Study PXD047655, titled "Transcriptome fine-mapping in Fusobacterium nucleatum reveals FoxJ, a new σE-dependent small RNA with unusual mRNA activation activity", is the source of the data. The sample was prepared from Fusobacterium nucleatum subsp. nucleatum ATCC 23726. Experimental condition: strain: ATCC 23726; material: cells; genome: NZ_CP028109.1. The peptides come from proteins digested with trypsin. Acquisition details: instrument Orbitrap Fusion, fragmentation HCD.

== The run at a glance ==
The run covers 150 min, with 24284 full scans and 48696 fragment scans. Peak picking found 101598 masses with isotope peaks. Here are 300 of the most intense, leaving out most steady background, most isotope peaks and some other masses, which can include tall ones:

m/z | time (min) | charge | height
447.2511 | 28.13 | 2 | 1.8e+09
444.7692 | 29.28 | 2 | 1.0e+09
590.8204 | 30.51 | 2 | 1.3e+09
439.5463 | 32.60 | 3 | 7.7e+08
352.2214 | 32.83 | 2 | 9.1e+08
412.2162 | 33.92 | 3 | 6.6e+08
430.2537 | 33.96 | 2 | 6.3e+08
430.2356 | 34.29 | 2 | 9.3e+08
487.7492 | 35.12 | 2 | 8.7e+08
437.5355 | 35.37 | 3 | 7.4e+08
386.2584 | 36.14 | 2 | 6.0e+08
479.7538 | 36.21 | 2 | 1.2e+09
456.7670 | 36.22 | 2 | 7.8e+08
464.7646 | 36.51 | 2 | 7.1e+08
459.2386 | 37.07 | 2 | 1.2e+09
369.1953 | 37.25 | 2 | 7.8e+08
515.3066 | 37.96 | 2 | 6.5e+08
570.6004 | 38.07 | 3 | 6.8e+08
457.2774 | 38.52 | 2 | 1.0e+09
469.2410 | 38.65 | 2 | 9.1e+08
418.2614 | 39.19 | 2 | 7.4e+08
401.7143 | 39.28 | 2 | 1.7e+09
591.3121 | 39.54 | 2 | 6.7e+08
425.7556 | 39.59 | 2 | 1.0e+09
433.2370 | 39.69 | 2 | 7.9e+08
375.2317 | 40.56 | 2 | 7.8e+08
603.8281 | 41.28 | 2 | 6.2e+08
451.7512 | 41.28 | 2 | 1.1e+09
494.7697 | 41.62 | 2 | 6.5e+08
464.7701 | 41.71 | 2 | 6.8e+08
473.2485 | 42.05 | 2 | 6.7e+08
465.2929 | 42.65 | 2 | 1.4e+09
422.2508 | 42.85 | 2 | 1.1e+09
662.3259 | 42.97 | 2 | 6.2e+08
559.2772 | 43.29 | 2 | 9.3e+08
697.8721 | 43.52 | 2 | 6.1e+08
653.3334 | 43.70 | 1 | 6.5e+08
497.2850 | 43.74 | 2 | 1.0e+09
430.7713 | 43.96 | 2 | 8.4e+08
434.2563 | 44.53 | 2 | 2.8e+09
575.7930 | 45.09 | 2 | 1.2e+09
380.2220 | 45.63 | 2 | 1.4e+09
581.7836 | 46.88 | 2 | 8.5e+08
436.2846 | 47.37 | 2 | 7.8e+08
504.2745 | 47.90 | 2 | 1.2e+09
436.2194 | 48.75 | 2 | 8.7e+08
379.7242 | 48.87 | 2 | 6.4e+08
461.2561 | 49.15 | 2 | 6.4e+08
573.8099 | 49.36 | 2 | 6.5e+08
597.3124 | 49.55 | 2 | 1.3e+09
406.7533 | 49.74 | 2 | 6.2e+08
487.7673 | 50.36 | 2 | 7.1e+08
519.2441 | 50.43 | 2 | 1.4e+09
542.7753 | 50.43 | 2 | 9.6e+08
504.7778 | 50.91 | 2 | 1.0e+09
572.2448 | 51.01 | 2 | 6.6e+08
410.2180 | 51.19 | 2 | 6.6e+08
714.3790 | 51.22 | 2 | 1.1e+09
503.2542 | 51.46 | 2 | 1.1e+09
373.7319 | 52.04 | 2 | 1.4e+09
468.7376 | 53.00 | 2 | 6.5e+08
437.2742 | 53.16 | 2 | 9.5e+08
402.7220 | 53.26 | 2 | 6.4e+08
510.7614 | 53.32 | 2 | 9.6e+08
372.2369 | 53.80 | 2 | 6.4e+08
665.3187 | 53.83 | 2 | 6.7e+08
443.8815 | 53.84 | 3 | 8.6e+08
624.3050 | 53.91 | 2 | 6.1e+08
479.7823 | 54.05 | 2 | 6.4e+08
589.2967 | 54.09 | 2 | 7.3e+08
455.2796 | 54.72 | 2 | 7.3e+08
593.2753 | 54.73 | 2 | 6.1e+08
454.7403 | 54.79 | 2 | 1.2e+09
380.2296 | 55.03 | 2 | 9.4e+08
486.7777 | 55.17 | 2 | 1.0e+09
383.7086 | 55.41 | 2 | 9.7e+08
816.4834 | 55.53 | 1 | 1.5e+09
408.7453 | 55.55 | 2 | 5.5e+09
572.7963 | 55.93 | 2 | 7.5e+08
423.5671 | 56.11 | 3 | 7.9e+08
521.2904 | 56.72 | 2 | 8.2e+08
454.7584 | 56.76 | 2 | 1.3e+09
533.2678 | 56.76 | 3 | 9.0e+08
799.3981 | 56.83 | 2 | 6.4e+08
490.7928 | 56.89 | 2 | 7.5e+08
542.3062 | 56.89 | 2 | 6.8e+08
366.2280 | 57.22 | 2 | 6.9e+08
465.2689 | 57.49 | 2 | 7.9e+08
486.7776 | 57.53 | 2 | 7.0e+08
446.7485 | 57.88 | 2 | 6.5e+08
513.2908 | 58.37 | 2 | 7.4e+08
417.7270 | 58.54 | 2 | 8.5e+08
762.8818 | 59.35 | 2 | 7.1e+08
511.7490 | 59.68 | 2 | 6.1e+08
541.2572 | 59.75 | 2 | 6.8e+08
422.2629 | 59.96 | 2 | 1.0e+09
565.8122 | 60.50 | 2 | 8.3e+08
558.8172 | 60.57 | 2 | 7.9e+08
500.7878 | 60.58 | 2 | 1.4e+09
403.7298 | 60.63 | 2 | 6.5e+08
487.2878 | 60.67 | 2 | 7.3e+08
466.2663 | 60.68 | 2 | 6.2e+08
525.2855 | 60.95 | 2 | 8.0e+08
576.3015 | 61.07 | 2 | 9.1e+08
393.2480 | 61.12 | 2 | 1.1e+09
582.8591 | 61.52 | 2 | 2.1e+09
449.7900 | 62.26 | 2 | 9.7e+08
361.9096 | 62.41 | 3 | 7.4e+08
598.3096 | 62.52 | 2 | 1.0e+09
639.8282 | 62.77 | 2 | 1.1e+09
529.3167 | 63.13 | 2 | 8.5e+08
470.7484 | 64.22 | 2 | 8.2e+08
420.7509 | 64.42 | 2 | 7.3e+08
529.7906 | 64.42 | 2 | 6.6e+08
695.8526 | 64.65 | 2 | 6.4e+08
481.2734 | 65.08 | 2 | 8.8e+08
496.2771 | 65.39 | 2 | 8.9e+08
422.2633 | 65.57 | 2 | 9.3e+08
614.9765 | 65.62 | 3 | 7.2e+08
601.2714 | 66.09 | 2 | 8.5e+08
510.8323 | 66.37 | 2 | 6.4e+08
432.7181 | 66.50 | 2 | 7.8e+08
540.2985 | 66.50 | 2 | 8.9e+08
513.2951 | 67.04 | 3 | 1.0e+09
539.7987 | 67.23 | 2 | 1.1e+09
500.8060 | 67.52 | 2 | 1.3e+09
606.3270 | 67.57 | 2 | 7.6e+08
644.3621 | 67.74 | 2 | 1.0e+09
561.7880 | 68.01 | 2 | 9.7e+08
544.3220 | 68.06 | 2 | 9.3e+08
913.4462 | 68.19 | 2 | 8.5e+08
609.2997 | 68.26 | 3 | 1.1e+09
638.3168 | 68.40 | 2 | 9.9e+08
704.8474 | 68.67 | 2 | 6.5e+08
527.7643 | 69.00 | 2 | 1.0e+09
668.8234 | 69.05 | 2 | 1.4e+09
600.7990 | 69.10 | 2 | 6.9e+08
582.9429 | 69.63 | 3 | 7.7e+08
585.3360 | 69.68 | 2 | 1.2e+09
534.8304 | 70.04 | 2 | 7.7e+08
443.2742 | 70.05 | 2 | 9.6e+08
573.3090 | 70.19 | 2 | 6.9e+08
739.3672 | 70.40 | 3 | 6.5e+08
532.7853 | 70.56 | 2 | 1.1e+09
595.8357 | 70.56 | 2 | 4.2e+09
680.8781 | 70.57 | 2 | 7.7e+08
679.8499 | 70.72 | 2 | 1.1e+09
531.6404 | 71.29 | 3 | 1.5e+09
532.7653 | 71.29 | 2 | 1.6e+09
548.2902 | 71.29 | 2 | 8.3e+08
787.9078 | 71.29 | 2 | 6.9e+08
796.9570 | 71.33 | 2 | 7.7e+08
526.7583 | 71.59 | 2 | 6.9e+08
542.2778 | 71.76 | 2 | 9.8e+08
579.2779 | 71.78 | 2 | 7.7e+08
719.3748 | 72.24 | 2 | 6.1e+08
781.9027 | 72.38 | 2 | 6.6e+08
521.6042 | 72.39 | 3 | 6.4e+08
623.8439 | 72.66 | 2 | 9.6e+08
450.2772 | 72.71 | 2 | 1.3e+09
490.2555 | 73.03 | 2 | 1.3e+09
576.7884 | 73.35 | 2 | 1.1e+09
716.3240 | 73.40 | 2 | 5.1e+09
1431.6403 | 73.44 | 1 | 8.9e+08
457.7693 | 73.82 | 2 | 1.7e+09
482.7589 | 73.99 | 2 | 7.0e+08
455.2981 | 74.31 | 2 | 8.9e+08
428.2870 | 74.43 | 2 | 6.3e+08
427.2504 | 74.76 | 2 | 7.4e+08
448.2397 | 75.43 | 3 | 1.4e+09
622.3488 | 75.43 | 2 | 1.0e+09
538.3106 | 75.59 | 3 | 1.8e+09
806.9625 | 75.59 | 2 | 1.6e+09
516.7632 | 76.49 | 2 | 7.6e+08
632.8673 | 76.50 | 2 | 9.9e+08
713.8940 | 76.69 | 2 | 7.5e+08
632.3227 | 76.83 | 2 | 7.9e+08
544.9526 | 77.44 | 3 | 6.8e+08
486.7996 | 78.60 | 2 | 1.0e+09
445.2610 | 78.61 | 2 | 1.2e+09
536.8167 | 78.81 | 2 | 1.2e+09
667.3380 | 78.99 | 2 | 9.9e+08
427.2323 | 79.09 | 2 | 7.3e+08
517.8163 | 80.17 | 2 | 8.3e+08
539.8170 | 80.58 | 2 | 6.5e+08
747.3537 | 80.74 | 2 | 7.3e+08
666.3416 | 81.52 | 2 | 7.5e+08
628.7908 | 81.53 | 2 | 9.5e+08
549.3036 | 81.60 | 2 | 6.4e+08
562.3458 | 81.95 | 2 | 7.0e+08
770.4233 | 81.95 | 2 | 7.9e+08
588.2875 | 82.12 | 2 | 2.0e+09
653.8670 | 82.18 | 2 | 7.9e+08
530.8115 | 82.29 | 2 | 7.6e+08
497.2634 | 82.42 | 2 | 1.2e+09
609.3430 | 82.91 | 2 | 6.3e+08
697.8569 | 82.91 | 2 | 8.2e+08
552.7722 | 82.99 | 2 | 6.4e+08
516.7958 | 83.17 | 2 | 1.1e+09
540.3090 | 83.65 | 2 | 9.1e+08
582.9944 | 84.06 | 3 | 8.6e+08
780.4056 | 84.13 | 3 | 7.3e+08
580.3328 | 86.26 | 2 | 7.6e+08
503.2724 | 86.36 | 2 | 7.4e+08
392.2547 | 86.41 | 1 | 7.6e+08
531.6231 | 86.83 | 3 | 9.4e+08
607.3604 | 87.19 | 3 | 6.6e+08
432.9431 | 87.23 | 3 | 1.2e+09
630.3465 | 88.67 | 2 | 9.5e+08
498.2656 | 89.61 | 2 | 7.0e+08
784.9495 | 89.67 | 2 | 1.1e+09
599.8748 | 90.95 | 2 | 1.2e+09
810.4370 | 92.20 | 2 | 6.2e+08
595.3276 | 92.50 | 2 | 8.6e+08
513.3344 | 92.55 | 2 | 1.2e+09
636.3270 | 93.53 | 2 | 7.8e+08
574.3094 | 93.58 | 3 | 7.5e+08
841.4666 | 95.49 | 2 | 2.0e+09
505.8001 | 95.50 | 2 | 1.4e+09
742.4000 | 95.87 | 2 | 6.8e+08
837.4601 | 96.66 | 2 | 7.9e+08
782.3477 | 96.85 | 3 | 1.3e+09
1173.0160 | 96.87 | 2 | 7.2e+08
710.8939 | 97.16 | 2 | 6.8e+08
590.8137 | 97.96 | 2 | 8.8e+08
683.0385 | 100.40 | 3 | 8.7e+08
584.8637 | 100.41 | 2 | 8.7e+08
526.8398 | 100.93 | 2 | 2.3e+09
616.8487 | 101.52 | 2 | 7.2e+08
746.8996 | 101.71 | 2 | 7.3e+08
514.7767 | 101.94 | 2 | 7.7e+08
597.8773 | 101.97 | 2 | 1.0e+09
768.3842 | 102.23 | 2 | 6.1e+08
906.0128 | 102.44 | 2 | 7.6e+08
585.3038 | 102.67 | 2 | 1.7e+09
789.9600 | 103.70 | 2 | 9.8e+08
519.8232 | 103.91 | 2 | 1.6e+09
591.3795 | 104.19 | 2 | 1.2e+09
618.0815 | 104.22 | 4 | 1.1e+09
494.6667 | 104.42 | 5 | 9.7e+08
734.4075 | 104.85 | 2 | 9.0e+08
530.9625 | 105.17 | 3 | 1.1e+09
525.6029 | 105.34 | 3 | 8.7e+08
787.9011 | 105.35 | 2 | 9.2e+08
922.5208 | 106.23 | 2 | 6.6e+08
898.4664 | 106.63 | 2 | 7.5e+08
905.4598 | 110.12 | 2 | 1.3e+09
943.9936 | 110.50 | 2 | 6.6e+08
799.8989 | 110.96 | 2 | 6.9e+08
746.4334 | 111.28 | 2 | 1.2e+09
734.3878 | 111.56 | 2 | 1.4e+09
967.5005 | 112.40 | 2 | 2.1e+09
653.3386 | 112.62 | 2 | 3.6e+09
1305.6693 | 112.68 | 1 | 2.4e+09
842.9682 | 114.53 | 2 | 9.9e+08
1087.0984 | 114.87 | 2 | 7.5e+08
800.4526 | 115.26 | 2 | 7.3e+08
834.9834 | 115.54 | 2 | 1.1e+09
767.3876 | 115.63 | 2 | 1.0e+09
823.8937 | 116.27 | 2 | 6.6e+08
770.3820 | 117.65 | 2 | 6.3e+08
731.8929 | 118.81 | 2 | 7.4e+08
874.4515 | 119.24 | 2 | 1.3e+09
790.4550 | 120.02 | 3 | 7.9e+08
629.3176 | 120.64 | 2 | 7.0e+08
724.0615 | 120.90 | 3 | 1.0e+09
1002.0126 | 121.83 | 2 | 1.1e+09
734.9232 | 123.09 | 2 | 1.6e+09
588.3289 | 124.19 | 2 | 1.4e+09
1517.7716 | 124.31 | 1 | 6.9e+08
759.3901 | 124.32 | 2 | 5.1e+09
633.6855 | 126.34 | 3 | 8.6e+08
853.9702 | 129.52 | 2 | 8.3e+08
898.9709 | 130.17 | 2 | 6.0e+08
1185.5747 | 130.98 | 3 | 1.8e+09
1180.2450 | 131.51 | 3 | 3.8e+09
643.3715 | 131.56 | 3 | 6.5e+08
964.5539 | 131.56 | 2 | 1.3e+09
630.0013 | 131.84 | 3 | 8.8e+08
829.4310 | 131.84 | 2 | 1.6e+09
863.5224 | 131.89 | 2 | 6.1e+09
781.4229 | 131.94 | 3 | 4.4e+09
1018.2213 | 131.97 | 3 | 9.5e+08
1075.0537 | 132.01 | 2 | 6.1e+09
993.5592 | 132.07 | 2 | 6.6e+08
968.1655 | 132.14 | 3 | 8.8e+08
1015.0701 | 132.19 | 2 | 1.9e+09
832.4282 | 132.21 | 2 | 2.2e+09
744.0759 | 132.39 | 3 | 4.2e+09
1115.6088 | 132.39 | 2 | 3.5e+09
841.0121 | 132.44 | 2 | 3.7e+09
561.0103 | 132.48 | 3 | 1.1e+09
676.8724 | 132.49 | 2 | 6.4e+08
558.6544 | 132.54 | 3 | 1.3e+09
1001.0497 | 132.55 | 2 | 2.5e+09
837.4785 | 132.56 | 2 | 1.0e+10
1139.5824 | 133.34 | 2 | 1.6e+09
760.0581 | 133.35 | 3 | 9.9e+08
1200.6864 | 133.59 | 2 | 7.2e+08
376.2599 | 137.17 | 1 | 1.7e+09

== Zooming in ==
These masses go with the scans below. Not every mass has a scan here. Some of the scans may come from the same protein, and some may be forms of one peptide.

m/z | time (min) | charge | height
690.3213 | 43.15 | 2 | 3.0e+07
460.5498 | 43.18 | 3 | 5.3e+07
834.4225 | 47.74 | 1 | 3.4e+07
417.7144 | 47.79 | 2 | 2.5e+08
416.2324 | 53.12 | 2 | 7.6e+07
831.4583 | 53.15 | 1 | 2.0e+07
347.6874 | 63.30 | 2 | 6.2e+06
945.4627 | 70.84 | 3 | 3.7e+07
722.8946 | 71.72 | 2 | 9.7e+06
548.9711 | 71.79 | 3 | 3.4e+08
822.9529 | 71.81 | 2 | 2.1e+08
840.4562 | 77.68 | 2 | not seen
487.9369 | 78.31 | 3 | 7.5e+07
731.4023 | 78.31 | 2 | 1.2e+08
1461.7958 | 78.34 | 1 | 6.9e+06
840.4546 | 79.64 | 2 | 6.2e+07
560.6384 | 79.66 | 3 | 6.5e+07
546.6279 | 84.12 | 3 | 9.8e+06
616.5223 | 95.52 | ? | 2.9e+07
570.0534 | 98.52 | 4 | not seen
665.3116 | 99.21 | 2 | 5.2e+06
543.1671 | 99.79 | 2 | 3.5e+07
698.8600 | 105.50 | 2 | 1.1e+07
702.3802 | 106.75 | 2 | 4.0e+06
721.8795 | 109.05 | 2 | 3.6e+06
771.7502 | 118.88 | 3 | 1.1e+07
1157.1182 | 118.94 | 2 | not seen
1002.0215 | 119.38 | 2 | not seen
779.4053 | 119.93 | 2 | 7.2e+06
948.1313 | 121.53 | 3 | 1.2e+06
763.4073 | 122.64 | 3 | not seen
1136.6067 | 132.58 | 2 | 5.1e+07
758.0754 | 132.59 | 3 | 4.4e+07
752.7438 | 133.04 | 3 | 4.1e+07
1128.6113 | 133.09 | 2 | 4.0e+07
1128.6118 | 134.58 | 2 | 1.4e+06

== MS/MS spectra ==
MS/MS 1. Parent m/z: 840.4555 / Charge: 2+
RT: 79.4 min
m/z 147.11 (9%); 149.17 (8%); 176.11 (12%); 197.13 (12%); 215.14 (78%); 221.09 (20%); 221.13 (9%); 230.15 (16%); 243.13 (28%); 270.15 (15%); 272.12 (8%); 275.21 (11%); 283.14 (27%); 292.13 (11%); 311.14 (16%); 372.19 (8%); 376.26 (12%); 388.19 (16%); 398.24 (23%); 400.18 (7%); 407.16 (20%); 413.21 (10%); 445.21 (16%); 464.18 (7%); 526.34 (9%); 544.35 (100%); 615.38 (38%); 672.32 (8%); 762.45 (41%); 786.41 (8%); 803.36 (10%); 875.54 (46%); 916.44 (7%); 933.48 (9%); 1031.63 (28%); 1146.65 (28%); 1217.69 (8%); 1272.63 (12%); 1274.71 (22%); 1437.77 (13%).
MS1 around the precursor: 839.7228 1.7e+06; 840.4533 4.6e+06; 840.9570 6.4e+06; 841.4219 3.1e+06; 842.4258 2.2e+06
Matches:
1) EIYGADGVIFAPATKK [0.99]
Peak annotations:
y1	147.11
y2	275.21
y3	376.26
y5	544.35
y6	615.38
y7	762.45
y8	875.54
y10	1031.63
y11	1146.65
y12	1217.69
y13	1274.71
y14	1437.77
b2	243.13
y5-H2O	526.34
b3-H2O	388.19
b4-H2O	445.21
a2	215.14
internal-YG	221.09
internal-TK	230.15
internal-PAT	270.15
internal-DGV	272.12
internal-YGA	292.13
internal-PATK	398.24
internal-YGAD	407.16

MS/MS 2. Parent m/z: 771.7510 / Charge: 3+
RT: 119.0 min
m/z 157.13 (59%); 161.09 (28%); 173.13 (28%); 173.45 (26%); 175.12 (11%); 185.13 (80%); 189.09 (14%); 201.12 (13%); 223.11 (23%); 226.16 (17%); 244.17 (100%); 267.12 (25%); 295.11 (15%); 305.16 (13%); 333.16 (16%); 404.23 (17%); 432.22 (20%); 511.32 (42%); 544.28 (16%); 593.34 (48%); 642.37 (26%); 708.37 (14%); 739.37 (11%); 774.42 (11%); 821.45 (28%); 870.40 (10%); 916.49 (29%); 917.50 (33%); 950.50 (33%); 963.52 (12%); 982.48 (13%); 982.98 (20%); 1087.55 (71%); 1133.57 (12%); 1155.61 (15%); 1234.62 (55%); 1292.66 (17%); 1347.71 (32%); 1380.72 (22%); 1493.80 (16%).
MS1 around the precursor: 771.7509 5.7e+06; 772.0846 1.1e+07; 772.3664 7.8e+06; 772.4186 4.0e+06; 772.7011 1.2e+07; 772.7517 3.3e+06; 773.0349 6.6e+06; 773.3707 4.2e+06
Matches: no reliable match

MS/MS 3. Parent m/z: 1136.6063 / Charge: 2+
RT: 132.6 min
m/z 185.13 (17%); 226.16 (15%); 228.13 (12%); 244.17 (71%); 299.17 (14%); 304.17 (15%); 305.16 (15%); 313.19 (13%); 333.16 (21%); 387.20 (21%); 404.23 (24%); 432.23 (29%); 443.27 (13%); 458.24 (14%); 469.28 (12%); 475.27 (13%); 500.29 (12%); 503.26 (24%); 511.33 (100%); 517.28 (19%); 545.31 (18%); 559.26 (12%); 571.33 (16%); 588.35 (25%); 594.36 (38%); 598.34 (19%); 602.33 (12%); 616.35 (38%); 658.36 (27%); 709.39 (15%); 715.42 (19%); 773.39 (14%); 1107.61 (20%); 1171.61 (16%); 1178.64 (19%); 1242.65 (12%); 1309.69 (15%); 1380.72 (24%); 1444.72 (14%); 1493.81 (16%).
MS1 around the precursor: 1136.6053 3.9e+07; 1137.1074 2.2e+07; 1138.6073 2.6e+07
Matches:
1) LAVGAGFVIAMAGDIIDM(ox)PGLPK [0.99]
Peak annotations:
y2	244.17
y5	511.33
y6	658.36
y7	773.39
y11	1171.61
y12	1242.65
y14	1444.72
b2	185.13
b6	469.28
b7	616.35
b8	715.42
y2-H2O	226.16
y6-CH4SO	594.36
y7-CH4SO	709.39
y11-CH4SO	1107.61
y12-CH4SO	1178.64
y13-CH4SO	1309.69
y14-CH4SO	1380.72
y15-CH4SO	1493.81
b7-H2O	598.34
a7	588.35
internal-AVG	228.13
internal-AVGA	299.17
internal-GFV	304.17
internal-GAGF	333.16
internal-IAMA	387.20

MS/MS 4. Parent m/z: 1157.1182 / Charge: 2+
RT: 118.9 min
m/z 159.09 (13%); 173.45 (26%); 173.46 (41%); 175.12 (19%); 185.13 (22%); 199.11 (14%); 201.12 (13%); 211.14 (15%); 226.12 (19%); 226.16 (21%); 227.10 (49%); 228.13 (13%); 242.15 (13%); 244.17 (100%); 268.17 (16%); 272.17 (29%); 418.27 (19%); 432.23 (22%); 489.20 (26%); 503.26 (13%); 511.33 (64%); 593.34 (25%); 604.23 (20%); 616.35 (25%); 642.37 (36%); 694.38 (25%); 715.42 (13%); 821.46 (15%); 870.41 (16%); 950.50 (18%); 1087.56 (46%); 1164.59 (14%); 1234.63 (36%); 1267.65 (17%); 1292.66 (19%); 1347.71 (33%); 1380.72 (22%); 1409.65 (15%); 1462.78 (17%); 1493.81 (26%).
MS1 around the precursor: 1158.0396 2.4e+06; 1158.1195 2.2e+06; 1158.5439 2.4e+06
Matches: no peptide assigned

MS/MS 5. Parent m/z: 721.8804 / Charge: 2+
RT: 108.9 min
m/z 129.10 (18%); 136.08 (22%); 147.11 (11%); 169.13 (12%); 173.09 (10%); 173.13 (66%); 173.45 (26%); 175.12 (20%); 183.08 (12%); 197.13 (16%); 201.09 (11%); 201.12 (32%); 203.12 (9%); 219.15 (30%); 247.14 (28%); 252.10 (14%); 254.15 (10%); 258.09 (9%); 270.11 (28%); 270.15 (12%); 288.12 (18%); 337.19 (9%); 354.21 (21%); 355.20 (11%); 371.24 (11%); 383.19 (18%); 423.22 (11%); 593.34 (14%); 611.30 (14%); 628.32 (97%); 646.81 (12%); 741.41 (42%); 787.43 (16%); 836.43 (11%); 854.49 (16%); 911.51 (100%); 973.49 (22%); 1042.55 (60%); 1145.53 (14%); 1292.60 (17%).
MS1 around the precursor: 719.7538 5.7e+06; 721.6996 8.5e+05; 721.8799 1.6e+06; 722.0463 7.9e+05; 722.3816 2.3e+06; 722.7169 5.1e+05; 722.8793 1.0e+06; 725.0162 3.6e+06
Matches:
1) EASLMGLLPC(cam)PVR [0.99]
Peak annotations:
y1	175.12
y3	371.24
y5	628.32
y6	741.41
y7	854.49
y8	911.51
y9	1042.55
b2	201.09
b3	288.12
y3-NH3	354.21
y5-NH3	611.30
b2-H2O	183.08
b3-H2O	270.11
b4-H2O	383.19
a2	173.09
internal-PV-CO	169.13
internal-PV	197.13
internal-PC(cam)	258.09
Likely co-fragmented peptide: SLSAQALSIFGDHQDIYAAR [z=3] - b2 201.12, y5 593.34, y7 836.43, y8 973.49, y10 1145.53, y11 1292.60

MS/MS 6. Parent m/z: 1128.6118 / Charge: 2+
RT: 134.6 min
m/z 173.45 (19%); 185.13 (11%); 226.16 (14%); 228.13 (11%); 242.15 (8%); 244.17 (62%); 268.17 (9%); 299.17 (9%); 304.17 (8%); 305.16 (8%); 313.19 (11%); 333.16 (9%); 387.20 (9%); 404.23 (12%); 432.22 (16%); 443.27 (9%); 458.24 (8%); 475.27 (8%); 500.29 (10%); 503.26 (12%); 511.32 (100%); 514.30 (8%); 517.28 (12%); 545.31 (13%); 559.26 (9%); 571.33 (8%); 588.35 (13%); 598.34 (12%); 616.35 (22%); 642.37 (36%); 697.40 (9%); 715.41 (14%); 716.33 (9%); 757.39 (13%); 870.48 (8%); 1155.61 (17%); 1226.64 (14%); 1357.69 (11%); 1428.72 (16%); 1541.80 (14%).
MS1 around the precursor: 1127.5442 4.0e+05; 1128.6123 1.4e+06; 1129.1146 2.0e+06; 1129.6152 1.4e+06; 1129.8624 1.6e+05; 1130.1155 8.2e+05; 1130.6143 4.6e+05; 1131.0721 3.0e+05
Compared with scan 3, the neutral mass is about 15.99 Da lighter. The peaks in common include scan 3's b2, b7, b8, y2 and y5. Moved by the same mass: scan 3's y6 to 642.37, y7 to 757.39, y11 to 1155.61, y12 to 1226.64, y14 to 1428.72.
Matches:
1) LAVGAGFVIAMAGDIIDMPGLPK [0.99]
Peak annotations:
y2	244.17
y5	511.32
y6	642.37
y7	757.39
y8	870.48
y11	1155.61
y12	1226.64
y13	1357.69
y14	1428.72
y15	1541.80
b2	185.13
b7	616.35
b8	715.41
y2-H2O	226.16
b7-H2O	598.34
b8-H2O	697.40
a7	588.35
internal-AVG	228.13
internal-PGL	268.17
internal-AVGA	299.17
internal-GFV	304.17
internal-GAGF	333.16
internal-IAMA	387.20

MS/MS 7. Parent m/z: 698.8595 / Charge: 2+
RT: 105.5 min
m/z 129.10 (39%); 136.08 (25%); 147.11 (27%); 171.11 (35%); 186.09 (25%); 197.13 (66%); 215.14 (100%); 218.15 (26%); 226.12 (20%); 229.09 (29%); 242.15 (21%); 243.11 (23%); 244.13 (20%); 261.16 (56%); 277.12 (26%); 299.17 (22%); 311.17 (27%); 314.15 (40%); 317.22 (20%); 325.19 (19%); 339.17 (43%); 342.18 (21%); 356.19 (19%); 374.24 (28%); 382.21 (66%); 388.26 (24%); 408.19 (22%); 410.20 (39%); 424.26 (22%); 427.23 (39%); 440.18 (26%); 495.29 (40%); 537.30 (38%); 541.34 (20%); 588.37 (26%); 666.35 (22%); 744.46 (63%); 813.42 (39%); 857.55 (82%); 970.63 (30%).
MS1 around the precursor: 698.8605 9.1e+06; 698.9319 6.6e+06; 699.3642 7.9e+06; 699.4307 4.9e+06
Matches:
1) EINNLFEYLNK [0.99]
Peak annotations:
y1	147.11
y2	261.16
y3	374.24
y4	537.30
y5	666.35
y6	813.42
y1-H2O	129.10
y2-NH3	244.13
b3-H2O	339.17
a2	215.14
internal-INN	342.18
internal-FEY	440.18
imm(Y)	136.08
Likely co-fragmented peptide: LGANAILGVSLAVAK [z=2] - b2 171.11, y2 218.15, b3 242.15, y3 317.22, b4 356.19, y4 388.26, b5 427.23, y6 588.37, y8 744.46, y9 857.55, y10 970.63

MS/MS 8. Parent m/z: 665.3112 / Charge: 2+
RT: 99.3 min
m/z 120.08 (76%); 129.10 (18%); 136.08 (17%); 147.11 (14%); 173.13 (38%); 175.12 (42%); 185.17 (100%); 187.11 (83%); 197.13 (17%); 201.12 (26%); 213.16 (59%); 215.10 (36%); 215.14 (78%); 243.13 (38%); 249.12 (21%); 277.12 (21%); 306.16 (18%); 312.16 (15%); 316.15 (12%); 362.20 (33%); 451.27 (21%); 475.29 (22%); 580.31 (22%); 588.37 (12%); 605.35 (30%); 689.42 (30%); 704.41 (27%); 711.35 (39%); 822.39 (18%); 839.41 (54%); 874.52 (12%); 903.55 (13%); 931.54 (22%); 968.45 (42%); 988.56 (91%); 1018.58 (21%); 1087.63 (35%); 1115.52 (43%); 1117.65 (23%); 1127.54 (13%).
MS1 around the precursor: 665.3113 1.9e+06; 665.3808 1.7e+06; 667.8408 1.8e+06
Matches:
1) DVFEQMEYLR [0.99]
Peak annotations:
y1	175.12
y3	451.27
y4	580.31
y5	711.35
y6	839.41
y7	968.45
y8	1115.52
b2	215.10
y6-NH3	822.39
a2	187.11
imm(F)	120.08
imm(Y)	136.08
Likely co-fragmented peptide: LVVDTITLLSQK [z=2] - y1 147.11, b2 213.16, y3 362.20, y4 475.29, y5 588.37, y6 689.42, y8 903.55, y9 1018.58, y10 1117.65

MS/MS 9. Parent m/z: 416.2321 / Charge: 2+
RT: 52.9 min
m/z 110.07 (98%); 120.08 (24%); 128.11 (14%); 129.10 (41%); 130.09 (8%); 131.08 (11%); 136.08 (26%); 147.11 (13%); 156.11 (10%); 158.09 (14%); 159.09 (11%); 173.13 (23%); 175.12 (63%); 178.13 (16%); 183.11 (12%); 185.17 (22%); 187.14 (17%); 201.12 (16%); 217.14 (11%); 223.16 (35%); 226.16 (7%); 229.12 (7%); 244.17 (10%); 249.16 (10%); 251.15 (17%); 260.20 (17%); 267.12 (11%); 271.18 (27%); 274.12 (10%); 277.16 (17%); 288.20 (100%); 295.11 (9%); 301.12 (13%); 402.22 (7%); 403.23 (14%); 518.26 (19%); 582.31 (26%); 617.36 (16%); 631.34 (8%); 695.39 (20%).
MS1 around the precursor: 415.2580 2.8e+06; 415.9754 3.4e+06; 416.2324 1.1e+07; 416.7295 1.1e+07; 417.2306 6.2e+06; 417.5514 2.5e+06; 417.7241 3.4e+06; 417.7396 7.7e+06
Matches:
1) VTIN(deam)DLR [0.99]
Peak annotations:
y1	175.12
y2	288.20
y3	403.23
y4	518.26
y5	631.34
b2	201.12
y1-NH3	158.09
y2-NH3	271.18
b2-H2O	183.11
a2	173.13

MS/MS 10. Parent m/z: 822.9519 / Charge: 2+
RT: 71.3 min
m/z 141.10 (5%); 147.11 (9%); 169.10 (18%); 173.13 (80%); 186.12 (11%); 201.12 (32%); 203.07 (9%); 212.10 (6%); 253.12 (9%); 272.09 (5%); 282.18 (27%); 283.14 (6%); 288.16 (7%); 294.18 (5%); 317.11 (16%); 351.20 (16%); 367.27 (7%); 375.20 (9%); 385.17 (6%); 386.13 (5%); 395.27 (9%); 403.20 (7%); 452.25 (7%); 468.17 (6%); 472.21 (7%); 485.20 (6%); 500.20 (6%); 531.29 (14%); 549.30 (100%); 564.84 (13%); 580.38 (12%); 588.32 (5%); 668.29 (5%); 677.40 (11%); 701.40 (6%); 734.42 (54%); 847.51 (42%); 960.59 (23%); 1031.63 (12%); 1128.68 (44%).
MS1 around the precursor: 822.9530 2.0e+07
Matches:
1) SISDNPALLGKPTGFK [0.99]
Peak annotations:
y1	147.11
y2	294.18
y3	351.20
y4	452.25
y5	549.30
y6	677.40
y7	734.42
y8	847.51
y9	960.59
y10	1031.63
y11	1128.68
y11^2+	564.84
b2	201.12
b3	288.16
y5-H2O	531.29
b4-H2O	385.17
b5-NH3	500.20
b7-NH3	668.29
a2	173.13
internal-PA-CO	141.10
internal-PA	169.10
internal-GK	186.12
internal-SD	203.07
internal-NP	212.10
internal-PAL	282.18
internal-NPA	283.14
internal-SDN	317.11
internal-PALL	395.27
internal-PTGF	403.20
internal-PALLGK	580.38

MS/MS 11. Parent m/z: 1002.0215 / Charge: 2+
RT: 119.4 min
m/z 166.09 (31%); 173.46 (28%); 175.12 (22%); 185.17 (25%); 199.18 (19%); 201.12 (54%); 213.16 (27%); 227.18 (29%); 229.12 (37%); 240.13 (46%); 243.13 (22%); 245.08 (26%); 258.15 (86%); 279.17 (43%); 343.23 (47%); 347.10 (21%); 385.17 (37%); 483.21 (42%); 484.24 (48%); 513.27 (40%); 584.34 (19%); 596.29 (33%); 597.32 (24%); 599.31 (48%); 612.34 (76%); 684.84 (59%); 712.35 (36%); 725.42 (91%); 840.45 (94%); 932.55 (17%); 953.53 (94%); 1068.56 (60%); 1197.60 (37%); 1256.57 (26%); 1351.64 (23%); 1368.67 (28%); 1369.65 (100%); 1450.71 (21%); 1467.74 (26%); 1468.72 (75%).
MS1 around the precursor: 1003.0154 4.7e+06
Matches:
1) KPSAEVIDIDENGVISGLF [0.99]
Peak annotations:
y1	166.09
y2	279.17
b5	513.27
b6	612.34
b7	725.42
b8	840.45
b9	953.53
b10	1068.56
b11	1197.60
b13	1368.67
b13^2+	684.84
b14	1467.74
b13-NH3	1351.64
b14-NH3	1450.71
a6	584.34
internal-VI-CO	185.17
internal-IS	201.12
internal-VI	213.16
internal-EV	229.12
internal-ISG-H2O	240.13
internal-DE	245.08
internal-ISG	258.15
internal-PSAE	385.17
internal-PSAEV	484.24
internal-PSAEVI	597.32

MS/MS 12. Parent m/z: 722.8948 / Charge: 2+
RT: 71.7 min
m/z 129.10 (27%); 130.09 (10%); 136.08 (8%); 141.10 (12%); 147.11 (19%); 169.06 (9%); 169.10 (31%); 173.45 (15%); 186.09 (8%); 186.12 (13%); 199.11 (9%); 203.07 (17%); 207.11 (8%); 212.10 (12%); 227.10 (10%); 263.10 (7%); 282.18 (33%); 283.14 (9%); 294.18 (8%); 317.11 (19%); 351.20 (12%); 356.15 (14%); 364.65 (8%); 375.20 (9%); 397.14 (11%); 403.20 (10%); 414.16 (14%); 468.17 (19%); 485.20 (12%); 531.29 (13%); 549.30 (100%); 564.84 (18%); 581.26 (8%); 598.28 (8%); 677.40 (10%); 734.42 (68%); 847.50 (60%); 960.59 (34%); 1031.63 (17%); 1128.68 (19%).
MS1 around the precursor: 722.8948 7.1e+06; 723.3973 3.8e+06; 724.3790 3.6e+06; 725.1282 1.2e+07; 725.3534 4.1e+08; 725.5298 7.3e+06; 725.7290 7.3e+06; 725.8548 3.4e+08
Against scan 10, this peptide measures about 200.11 Da lighter. Recurring here: that scan's y5, y6, y7, y8, y9, y10, y11 and y11^2+.
Matches:
1) SDNPALLGKPTGFK [0.99]
Peak annotations:
y1	147.11
y2	294.18
y3	351.20
y5	549.30
y6	677.40
y7	734.42
y8	847.50
y9	960.59
y10	1031.63
y11	1128.68
y11^2+	564.84
b2	203.07
b3	317.11
b4	414.16
b5	485.20
b6	598.28
y1-H2O	129.10
y1-NH3	130.09
y5-H2O	531.29
b4-NH3	397.14
b5-NH3	468.17
b6-NH3	581.26
internal-PA-CO	141.10
internal-PA	169.10
internal-GK	186.12
internal-PT	199.11
internal-NP	212.10
internal-PAL	282.18
internal-NPA	283.14
internal-PTGF	403.20

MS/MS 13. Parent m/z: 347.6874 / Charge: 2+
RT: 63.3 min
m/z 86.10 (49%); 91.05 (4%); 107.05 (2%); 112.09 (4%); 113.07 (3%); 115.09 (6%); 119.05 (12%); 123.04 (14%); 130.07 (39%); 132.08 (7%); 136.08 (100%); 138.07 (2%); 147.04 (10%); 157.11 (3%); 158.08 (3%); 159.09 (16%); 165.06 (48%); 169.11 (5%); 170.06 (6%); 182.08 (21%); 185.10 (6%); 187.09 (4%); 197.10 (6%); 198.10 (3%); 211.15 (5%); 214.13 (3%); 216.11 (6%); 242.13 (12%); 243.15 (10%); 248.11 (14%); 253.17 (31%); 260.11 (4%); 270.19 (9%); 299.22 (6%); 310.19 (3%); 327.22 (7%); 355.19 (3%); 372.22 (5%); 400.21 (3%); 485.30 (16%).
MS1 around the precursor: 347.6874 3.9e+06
Matches: unassigned

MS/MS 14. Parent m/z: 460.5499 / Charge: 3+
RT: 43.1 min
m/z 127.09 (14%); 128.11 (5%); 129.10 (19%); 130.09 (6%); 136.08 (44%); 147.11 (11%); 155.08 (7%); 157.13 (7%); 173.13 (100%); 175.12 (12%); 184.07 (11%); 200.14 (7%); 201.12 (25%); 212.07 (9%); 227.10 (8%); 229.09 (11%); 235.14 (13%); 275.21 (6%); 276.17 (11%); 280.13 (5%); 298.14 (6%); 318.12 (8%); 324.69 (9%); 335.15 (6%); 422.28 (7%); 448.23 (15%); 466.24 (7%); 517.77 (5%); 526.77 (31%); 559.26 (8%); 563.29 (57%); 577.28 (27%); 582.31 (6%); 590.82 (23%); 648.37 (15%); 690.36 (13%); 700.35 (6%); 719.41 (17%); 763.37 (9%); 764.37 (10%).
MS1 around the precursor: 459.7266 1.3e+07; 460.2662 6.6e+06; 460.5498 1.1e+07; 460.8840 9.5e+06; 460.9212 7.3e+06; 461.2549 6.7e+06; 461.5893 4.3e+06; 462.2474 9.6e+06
Matches:
1) VYTDSNHPFSGR [0.90]
Peak annotations:
y1	175.12
y4	466.24
y5	563.29
y6	700.35
y4-H2O	448.23
a2	235.14
imm(Y)	136.08

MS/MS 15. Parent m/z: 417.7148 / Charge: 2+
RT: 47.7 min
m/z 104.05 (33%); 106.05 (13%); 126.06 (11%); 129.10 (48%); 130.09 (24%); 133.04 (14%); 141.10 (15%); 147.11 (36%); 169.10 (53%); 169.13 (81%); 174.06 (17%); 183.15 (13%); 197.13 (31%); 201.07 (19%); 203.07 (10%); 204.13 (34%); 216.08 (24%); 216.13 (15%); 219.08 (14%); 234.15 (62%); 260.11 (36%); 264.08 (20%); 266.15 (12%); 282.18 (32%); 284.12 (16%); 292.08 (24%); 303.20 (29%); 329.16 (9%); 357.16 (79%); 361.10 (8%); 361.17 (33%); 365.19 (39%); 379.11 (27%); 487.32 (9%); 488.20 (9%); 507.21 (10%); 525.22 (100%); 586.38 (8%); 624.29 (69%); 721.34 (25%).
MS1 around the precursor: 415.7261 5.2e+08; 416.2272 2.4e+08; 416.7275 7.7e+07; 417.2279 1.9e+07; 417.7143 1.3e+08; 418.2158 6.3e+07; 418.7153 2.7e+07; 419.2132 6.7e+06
Matches:
1) LPVC(cam)MSK [0.99]
Peak annotations:
y1	147.11
y2	234.15
y3	365.19
y4	525.22
y5	624.29
y6	721.34
y6^2+	361.17
y1-H2O	129.10
y1-NH3	130.09
y2-H2O	216.13
y4-H2O	507.21
a2	183.15
internal-PVC(cam)	357.16
internal-C(cam)MS-H2O	361.10
internal-C(cam)MS	379.11
internal-PVC(cam)M	488.20
imm(M)	104.05
imm(C(cam))	133.04

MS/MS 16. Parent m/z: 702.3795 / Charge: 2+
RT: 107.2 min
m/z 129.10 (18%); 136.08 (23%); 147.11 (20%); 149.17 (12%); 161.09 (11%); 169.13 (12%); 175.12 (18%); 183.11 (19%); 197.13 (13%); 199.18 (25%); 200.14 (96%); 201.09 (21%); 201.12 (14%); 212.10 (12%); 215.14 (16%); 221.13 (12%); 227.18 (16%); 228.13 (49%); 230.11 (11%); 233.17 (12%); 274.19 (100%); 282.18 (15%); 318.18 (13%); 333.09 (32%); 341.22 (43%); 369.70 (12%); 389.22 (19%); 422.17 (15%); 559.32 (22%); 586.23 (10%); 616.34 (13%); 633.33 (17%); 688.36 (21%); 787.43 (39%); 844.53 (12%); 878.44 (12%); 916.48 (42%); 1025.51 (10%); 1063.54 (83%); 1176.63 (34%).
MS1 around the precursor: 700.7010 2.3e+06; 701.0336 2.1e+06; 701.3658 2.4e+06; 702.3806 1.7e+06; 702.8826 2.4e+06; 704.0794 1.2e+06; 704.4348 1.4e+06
Matches:
1) NLLFEVEVADVR [0.99]
Peak annotations:
y1	175.12
y2	274.19
y3	389.22
y5	559.32
y6	688.36
y7	787.43
y8	916.48
y9	1063.54
y10	1176.63
b2	228.13
b3	341.22
a2	200.14
internal-LL-CO	199.18
internal-LL	227.18

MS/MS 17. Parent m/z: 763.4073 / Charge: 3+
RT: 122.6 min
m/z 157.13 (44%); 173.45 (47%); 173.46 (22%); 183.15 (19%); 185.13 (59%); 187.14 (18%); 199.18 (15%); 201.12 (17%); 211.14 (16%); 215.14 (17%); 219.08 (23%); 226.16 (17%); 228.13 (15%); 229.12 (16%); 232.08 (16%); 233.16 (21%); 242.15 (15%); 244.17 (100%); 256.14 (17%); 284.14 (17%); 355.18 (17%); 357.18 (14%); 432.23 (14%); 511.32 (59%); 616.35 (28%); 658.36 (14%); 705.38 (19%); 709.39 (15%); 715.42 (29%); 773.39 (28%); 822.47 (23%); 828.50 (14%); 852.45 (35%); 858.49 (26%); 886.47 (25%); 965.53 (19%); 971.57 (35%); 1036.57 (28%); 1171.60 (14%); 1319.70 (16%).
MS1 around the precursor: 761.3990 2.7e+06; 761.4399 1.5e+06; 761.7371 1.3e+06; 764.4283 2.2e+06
Compared with scan 3, this peptide measures about 16.00 Da heavier. Shared peaks include that scan's b2, b7, b8, y2, y5, y6, y7 and y11.
Matches:
1) LAVGAGFVIAM(ox)AGDIIDM(ox)PGLPK [0.90]
Peak annotations:
y2	244.17
y5	511.32
y6	658.36
y7	773.39
y8	886.47
y11	1171.60
b2	185.13
b7	616.35
b8	715.42
b9	828.50
y2-H2O	226.16
y7-CH4SO	709.39
y8-CH4SO	822.47
a2	157.13
internal-LP-CO	183.15
internal-DI-CO	201.12
internal-LP	211.14
internal-AM(ox)	219.08
internal-AVG	228.13
internal-DI	229.12
internal-AGDI	357.18

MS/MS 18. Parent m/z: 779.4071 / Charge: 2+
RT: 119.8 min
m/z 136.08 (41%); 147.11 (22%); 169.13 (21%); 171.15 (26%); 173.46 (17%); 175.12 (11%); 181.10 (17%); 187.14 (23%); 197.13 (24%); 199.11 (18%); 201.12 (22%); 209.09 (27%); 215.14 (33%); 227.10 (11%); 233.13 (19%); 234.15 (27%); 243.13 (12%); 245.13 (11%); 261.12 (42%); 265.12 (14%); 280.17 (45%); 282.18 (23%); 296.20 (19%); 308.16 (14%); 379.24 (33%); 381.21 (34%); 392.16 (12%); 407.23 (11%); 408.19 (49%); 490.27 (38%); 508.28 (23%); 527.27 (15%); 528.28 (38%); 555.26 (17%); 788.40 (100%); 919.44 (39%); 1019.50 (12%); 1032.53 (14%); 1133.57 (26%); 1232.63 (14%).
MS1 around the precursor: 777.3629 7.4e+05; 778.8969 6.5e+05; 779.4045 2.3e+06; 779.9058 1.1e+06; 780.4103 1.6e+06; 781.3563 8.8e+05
Matches:
1) EPVVTIMPYFFSK [0.99]
Peak annotations:
y1	147.11
y2	234.15
y3	381.21
y4	528.28
y6	788.40
y7	919.44
y8	1032.53
y9	1133.57
y10	1232.63
b2	227.10
b2-H2O	209.09
b3-H2O	308.16
b4-H2O	407.23
b5-H2O	508.28
a2	199.11
internal-PV-CO	169.13
internal-TI-CO	187.14
internal-PV	197.13
internal-VT	201.12
internal-TI	215.14
internal-PY-CO	233.13
internal-PY	261.12
internal-PVV	296.20
internal-MPY	392.16
internal-PYF	408.19
internal-PYFF	555.26
imm(Y)	136.08

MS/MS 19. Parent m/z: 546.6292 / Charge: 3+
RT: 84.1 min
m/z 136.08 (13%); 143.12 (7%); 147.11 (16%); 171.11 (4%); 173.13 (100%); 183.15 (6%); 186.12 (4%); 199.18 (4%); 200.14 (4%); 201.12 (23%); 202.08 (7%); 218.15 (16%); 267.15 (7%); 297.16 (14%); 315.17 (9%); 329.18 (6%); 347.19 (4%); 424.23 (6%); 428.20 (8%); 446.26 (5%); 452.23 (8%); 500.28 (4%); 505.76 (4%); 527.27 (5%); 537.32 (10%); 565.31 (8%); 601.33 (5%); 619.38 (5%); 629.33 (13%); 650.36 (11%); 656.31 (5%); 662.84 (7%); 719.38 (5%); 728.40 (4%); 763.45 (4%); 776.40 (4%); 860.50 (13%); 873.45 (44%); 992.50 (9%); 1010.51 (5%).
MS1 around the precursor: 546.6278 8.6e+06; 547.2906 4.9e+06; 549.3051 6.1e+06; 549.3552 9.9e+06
Matches:
1) SLLSNLHPAQMVEAK [0.99]
Peak annotations:
y1	147.11
y2	218.15
y3	347.19
y4	446.26
y7	776.40
y8	873.45
y9	1010.51
y9^2+	505.76
y12^2+	662.84
y13^2+	719.38
b2	201.12
y2-H2O	200.14
y3-H2O	329.18
y9-H2O	992.50
a2	173.13
internal-SN	202.08
internal-PAQ	297.16
internal-LSN	315.17
internal-PAQM	428.20
internal-SNLH	452.23
internal-PAQMV	527.27
internal-PAQMVE	656.31

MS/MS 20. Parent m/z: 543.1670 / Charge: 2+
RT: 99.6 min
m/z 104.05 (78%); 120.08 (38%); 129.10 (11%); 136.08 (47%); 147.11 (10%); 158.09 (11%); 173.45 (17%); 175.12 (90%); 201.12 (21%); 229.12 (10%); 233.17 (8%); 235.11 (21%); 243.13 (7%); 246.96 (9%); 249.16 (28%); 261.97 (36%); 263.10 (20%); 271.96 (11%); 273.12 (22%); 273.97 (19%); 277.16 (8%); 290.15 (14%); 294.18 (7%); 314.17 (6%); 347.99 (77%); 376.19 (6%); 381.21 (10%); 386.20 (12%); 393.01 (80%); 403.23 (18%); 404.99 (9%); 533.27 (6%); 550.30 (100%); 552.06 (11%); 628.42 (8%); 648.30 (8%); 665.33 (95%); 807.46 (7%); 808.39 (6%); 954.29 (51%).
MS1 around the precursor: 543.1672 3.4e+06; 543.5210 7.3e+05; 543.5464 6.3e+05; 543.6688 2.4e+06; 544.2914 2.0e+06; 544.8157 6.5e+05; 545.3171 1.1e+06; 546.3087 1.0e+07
Matches: no reliable match

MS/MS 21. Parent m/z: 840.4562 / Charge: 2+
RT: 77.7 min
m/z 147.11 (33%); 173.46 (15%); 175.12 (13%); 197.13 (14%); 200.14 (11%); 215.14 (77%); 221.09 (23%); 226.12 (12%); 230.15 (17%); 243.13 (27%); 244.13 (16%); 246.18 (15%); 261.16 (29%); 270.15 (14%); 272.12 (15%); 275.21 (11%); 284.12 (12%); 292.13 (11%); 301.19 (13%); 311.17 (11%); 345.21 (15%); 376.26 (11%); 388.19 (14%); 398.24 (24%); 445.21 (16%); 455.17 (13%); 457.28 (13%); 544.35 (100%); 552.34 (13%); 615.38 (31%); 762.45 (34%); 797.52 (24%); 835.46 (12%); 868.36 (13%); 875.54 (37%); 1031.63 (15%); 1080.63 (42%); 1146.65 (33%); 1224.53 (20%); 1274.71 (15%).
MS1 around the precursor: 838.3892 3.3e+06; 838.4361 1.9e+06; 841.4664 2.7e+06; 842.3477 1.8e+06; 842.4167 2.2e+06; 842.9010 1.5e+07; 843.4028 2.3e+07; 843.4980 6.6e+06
The same precursor as scan 1, but 2 min earlier. The peaks in common include scan 1's y3, y5, y6, y7, y8, y10, y11 and y13.
Matches:
1) EIYGADGVIFAPATKK [0.99]
Peak annotations:
y1	147.11
y2	275.21
y3	376.26
y5	544.35
y6	615.38
y7	762.45
y8	875.54
y10	1031.63
y11	1146.65
y13	1274.71
b2	243.13
b3-H2O	388.19
b4-H2O	445.21
a2	215.14
internal-YG	221.09
internal-TK	230.15
internal-PAT	270.15
internal-DGV	272.12
internal-YGA	292.13
internal-ATK	301.19
internal-PATK	398.24

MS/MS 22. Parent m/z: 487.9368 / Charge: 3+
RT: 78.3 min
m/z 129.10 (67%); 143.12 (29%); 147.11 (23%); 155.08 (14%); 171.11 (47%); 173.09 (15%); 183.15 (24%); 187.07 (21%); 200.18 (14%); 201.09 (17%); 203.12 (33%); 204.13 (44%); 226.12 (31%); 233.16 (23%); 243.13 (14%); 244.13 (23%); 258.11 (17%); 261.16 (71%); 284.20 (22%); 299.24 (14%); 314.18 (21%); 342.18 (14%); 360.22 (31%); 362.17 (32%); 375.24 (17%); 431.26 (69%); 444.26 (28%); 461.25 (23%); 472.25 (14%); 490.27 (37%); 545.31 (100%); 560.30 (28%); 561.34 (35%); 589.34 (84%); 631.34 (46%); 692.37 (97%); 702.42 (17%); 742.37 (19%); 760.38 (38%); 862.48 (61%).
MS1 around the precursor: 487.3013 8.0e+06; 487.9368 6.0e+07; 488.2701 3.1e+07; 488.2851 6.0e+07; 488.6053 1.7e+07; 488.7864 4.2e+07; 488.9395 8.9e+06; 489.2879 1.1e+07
Matches:
1) KVFDVIEAEGLNK [0.99]
Peak annotations:
y1	147.11
y2	261.16
y4	431.26
y5	560.30
y6	631.34
y7	760.38
b3	375.24
b4	490.27
b5	589.34
b6	702.42
y1-H2O	129.10
y2-NH3	244.13
y7-H2O	742.37
b4-H2O	472.25
a2	200.18
a5	561.34
internal-AEG	258.11
internal-VFD	362.17

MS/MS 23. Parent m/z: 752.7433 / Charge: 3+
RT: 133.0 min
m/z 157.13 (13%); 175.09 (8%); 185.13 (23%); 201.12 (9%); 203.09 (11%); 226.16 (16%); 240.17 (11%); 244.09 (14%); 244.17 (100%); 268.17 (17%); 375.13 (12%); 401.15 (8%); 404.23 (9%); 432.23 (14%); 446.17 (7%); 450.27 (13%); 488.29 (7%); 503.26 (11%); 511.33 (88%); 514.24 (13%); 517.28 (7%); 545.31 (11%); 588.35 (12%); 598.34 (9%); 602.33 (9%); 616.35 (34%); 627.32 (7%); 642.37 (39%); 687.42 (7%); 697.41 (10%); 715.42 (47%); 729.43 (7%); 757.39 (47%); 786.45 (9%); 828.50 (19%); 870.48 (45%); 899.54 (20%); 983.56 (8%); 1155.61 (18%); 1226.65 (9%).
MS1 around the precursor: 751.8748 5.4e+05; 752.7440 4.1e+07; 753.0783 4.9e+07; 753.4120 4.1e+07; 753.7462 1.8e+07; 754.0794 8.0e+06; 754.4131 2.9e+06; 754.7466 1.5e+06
Same neutral mass as scan 6, in a different charge state, but 2 min earlier. The peaks in common include scan 6's b8, y2, y5, y6, y7, y8, y11 and y12.
Matches:
1) LAVGAGFVIAMAGDIIDMPGLPK [0.99]
Peak annotations:
y2	244.17
y5	511.33
y6	642.37
y7	757.39
y8	870.48
y9	983.56
y11	1155.61
y12	1226.65
b2	185.13
b7	616.35
b8	715.42
b9	828.50
b10	899.54
y2-H2O	226.16
b7-H2O	598.34
b8-H2O	697.41
a2	157.13
a7	588.35
a8	687.42
internal-AM-CO	175.09
internal-AM	203.09
internal-AGD	244.09
internal-PGL	268.17
internal-MAGD	375.13
internal-DMPG	401.15

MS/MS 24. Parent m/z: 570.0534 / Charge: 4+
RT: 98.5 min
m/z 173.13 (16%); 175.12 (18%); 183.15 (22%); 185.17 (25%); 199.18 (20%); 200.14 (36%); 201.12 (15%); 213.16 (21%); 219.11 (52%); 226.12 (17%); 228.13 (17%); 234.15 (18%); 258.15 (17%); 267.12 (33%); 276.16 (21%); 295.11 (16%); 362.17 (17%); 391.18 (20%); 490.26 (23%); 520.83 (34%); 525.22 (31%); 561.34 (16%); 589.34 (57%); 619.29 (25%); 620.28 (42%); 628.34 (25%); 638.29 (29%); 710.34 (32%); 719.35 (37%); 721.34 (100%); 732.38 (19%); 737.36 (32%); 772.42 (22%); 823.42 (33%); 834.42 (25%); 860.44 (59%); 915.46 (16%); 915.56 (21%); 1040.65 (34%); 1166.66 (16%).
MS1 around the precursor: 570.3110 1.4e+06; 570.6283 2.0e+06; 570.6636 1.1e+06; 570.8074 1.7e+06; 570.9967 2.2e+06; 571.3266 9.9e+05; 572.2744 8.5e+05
Relative to scan 15, this peptide measures about 1442.77 Da heavier. Shared peaks include scan 15's y2, y4 and y6.
Matches:
1) KVFDVIEAEGLNKLPVC(cam)MSK [0.90]
Peak annotations:
y2	234.15
y4	525.22
y6	721.34
y7	834.42
b5	589.34
a5	561.34
internal-VFD	362.17

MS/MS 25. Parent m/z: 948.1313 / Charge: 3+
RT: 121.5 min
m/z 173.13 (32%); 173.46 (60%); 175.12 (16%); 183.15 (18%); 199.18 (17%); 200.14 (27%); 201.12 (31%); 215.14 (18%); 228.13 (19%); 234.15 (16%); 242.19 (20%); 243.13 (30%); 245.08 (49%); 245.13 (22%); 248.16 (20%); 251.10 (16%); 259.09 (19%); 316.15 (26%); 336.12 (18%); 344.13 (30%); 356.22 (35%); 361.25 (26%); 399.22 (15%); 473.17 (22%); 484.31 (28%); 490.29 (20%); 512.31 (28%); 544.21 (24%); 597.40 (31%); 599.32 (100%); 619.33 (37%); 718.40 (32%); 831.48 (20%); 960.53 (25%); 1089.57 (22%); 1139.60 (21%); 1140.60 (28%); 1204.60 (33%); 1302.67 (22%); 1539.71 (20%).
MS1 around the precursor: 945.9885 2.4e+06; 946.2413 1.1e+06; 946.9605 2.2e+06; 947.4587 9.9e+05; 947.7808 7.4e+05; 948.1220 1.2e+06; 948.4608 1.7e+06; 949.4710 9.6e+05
Matches:
1) LKIEIPMDEAYGDYDEELVEELTK [0.90]
Peak annotations:
y2	248.16
y3	361.25
y4	490.29
y5	619.33
y6	718.40
y7	831.48
y8	960.53
y9	1089.57
y10	1204.60
y13	1539.71
b2	242.19
b4	484.31
b5	597.40
b10	1140.60
b4-NH3^2+	234.15
internal-YGD	336.12
internal-PMD	344.13
internal-IEI	356.22
internal-PMDE	473.17
internal-PMDEA	544.21

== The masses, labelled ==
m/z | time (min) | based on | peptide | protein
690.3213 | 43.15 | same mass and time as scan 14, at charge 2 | VYTDSNHPFSGR | slyD
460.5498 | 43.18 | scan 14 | VYTDSNHPFSGR | slyD
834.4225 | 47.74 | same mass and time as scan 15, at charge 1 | LPVC(cam)MSK | fhs
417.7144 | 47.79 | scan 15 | LPVC(cam)MSK | fhs
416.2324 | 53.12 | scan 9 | VTIN(deam)DLR | fhs
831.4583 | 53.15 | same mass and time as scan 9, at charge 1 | VTIN(deam)DLR | fhs
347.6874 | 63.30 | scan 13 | not assigned | -
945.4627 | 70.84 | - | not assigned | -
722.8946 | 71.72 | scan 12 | SDNPALLGKPTGFK | fhs
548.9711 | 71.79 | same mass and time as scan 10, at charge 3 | SISDNPALLGKPTGFK | fhs
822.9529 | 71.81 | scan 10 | SISDNPALLGKPTGFK | fhs
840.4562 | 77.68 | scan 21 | EIYGADGVIFAPATKK | fhs
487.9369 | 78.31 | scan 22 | KVFDVIEAEGLNK | fhs
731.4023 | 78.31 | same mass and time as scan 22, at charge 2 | KVFDVIEAEGLNK | fhs
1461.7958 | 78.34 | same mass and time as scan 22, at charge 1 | KVFDVIEAEGLNK | fhs
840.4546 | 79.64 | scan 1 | EIYGADGVIFAPATKK | fhs
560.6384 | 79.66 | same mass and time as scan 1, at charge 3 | EIYGADGVIFAPATKK | fhs
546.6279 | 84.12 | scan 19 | SLLSNLHPAQMVEAK | DUF1858 domain-containing protein (D5RER1)
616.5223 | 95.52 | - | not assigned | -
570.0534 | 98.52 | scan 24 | KVFDVIEAEGLNKLPVC(cam)MSK | fhs
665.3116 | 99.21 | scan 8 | DVFEQMEYLR | Phospholipase, patatin family (D5REA6)
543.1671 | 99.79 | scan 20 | not assigned | -
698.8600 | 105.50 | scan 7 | EINNLFEYLNK | Phospholipase, patatin family (D5REA6)
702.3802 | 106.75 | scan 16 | NLLFEVEVADVR | slyD
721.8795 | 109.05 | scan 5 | EASLMGLLPC(cam)PVR | DUF1858 domain-containing protein (D5RER1)
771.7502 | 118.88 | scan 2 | not assigned | -
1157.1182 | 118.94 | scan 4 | not assigned | -
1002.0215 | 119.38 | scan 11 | KPSAEVIDIDENGVISGLF | fhs
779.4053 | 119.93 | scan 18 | EPVVTIMPYFFSK | DUF1858 domain-containing protein (D5RER1)
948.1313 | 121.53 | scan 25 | LKIEIPMDEAYGDYDEELVEELTK | slyD
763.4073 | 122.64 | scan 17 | LAVGAGFVIAM(ox)AGDIIDM(ox)PGLPK | fhs
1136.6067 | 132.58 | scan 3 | LAVGAGFVIAMAGDIIDM(ox)PGLPK | fhs
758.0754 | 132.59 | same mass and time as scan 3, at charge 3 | LAVGAGFVIAMAGDIIDM(ox)PGLPK | fhs
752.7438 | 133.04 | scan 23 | LAVGAGFVIAMAGDIIDMPGLPK | fhs
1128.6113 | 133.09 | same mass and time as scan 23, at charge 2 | LAVGAGFVIAMAGDIIDMPGLPK | fhs
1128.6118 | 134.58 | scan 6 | LAVGAGFVIAMAGDIIDMPGLPK | fhs

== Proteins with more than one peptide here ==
- Scans 1, 3, 6, 9, 10, 11, 12, 15, 17, 21, 22, 23 and 24: 9 peptides of Formate--tetrahydrofolate ligase (fhs, Q8RHF4). These scans cover residues 442-476 and 480-544 of its 544 residues.
- Scans 5, 18 and 19: 3 peptides of DUF1858 domain-containing protein (HMPREF0397_1696, D5RER1). These scans cover residues 81-93 and 263-290 of its 392 residues.
- Scans 7 and 8: 2 peptides of Phospholipase, patatin family (HMPREF0397_1541, D5REA6). These scans cover residues 129-138 and 271-281 of its 281 residues.
- Scans 14, 16 and 25: 3 peptides of Peptidyl-prolyl cis-trans isomerase (slyD, D5RCP9). These scans cover residues 59-82 and 119-142 of its 164 residues.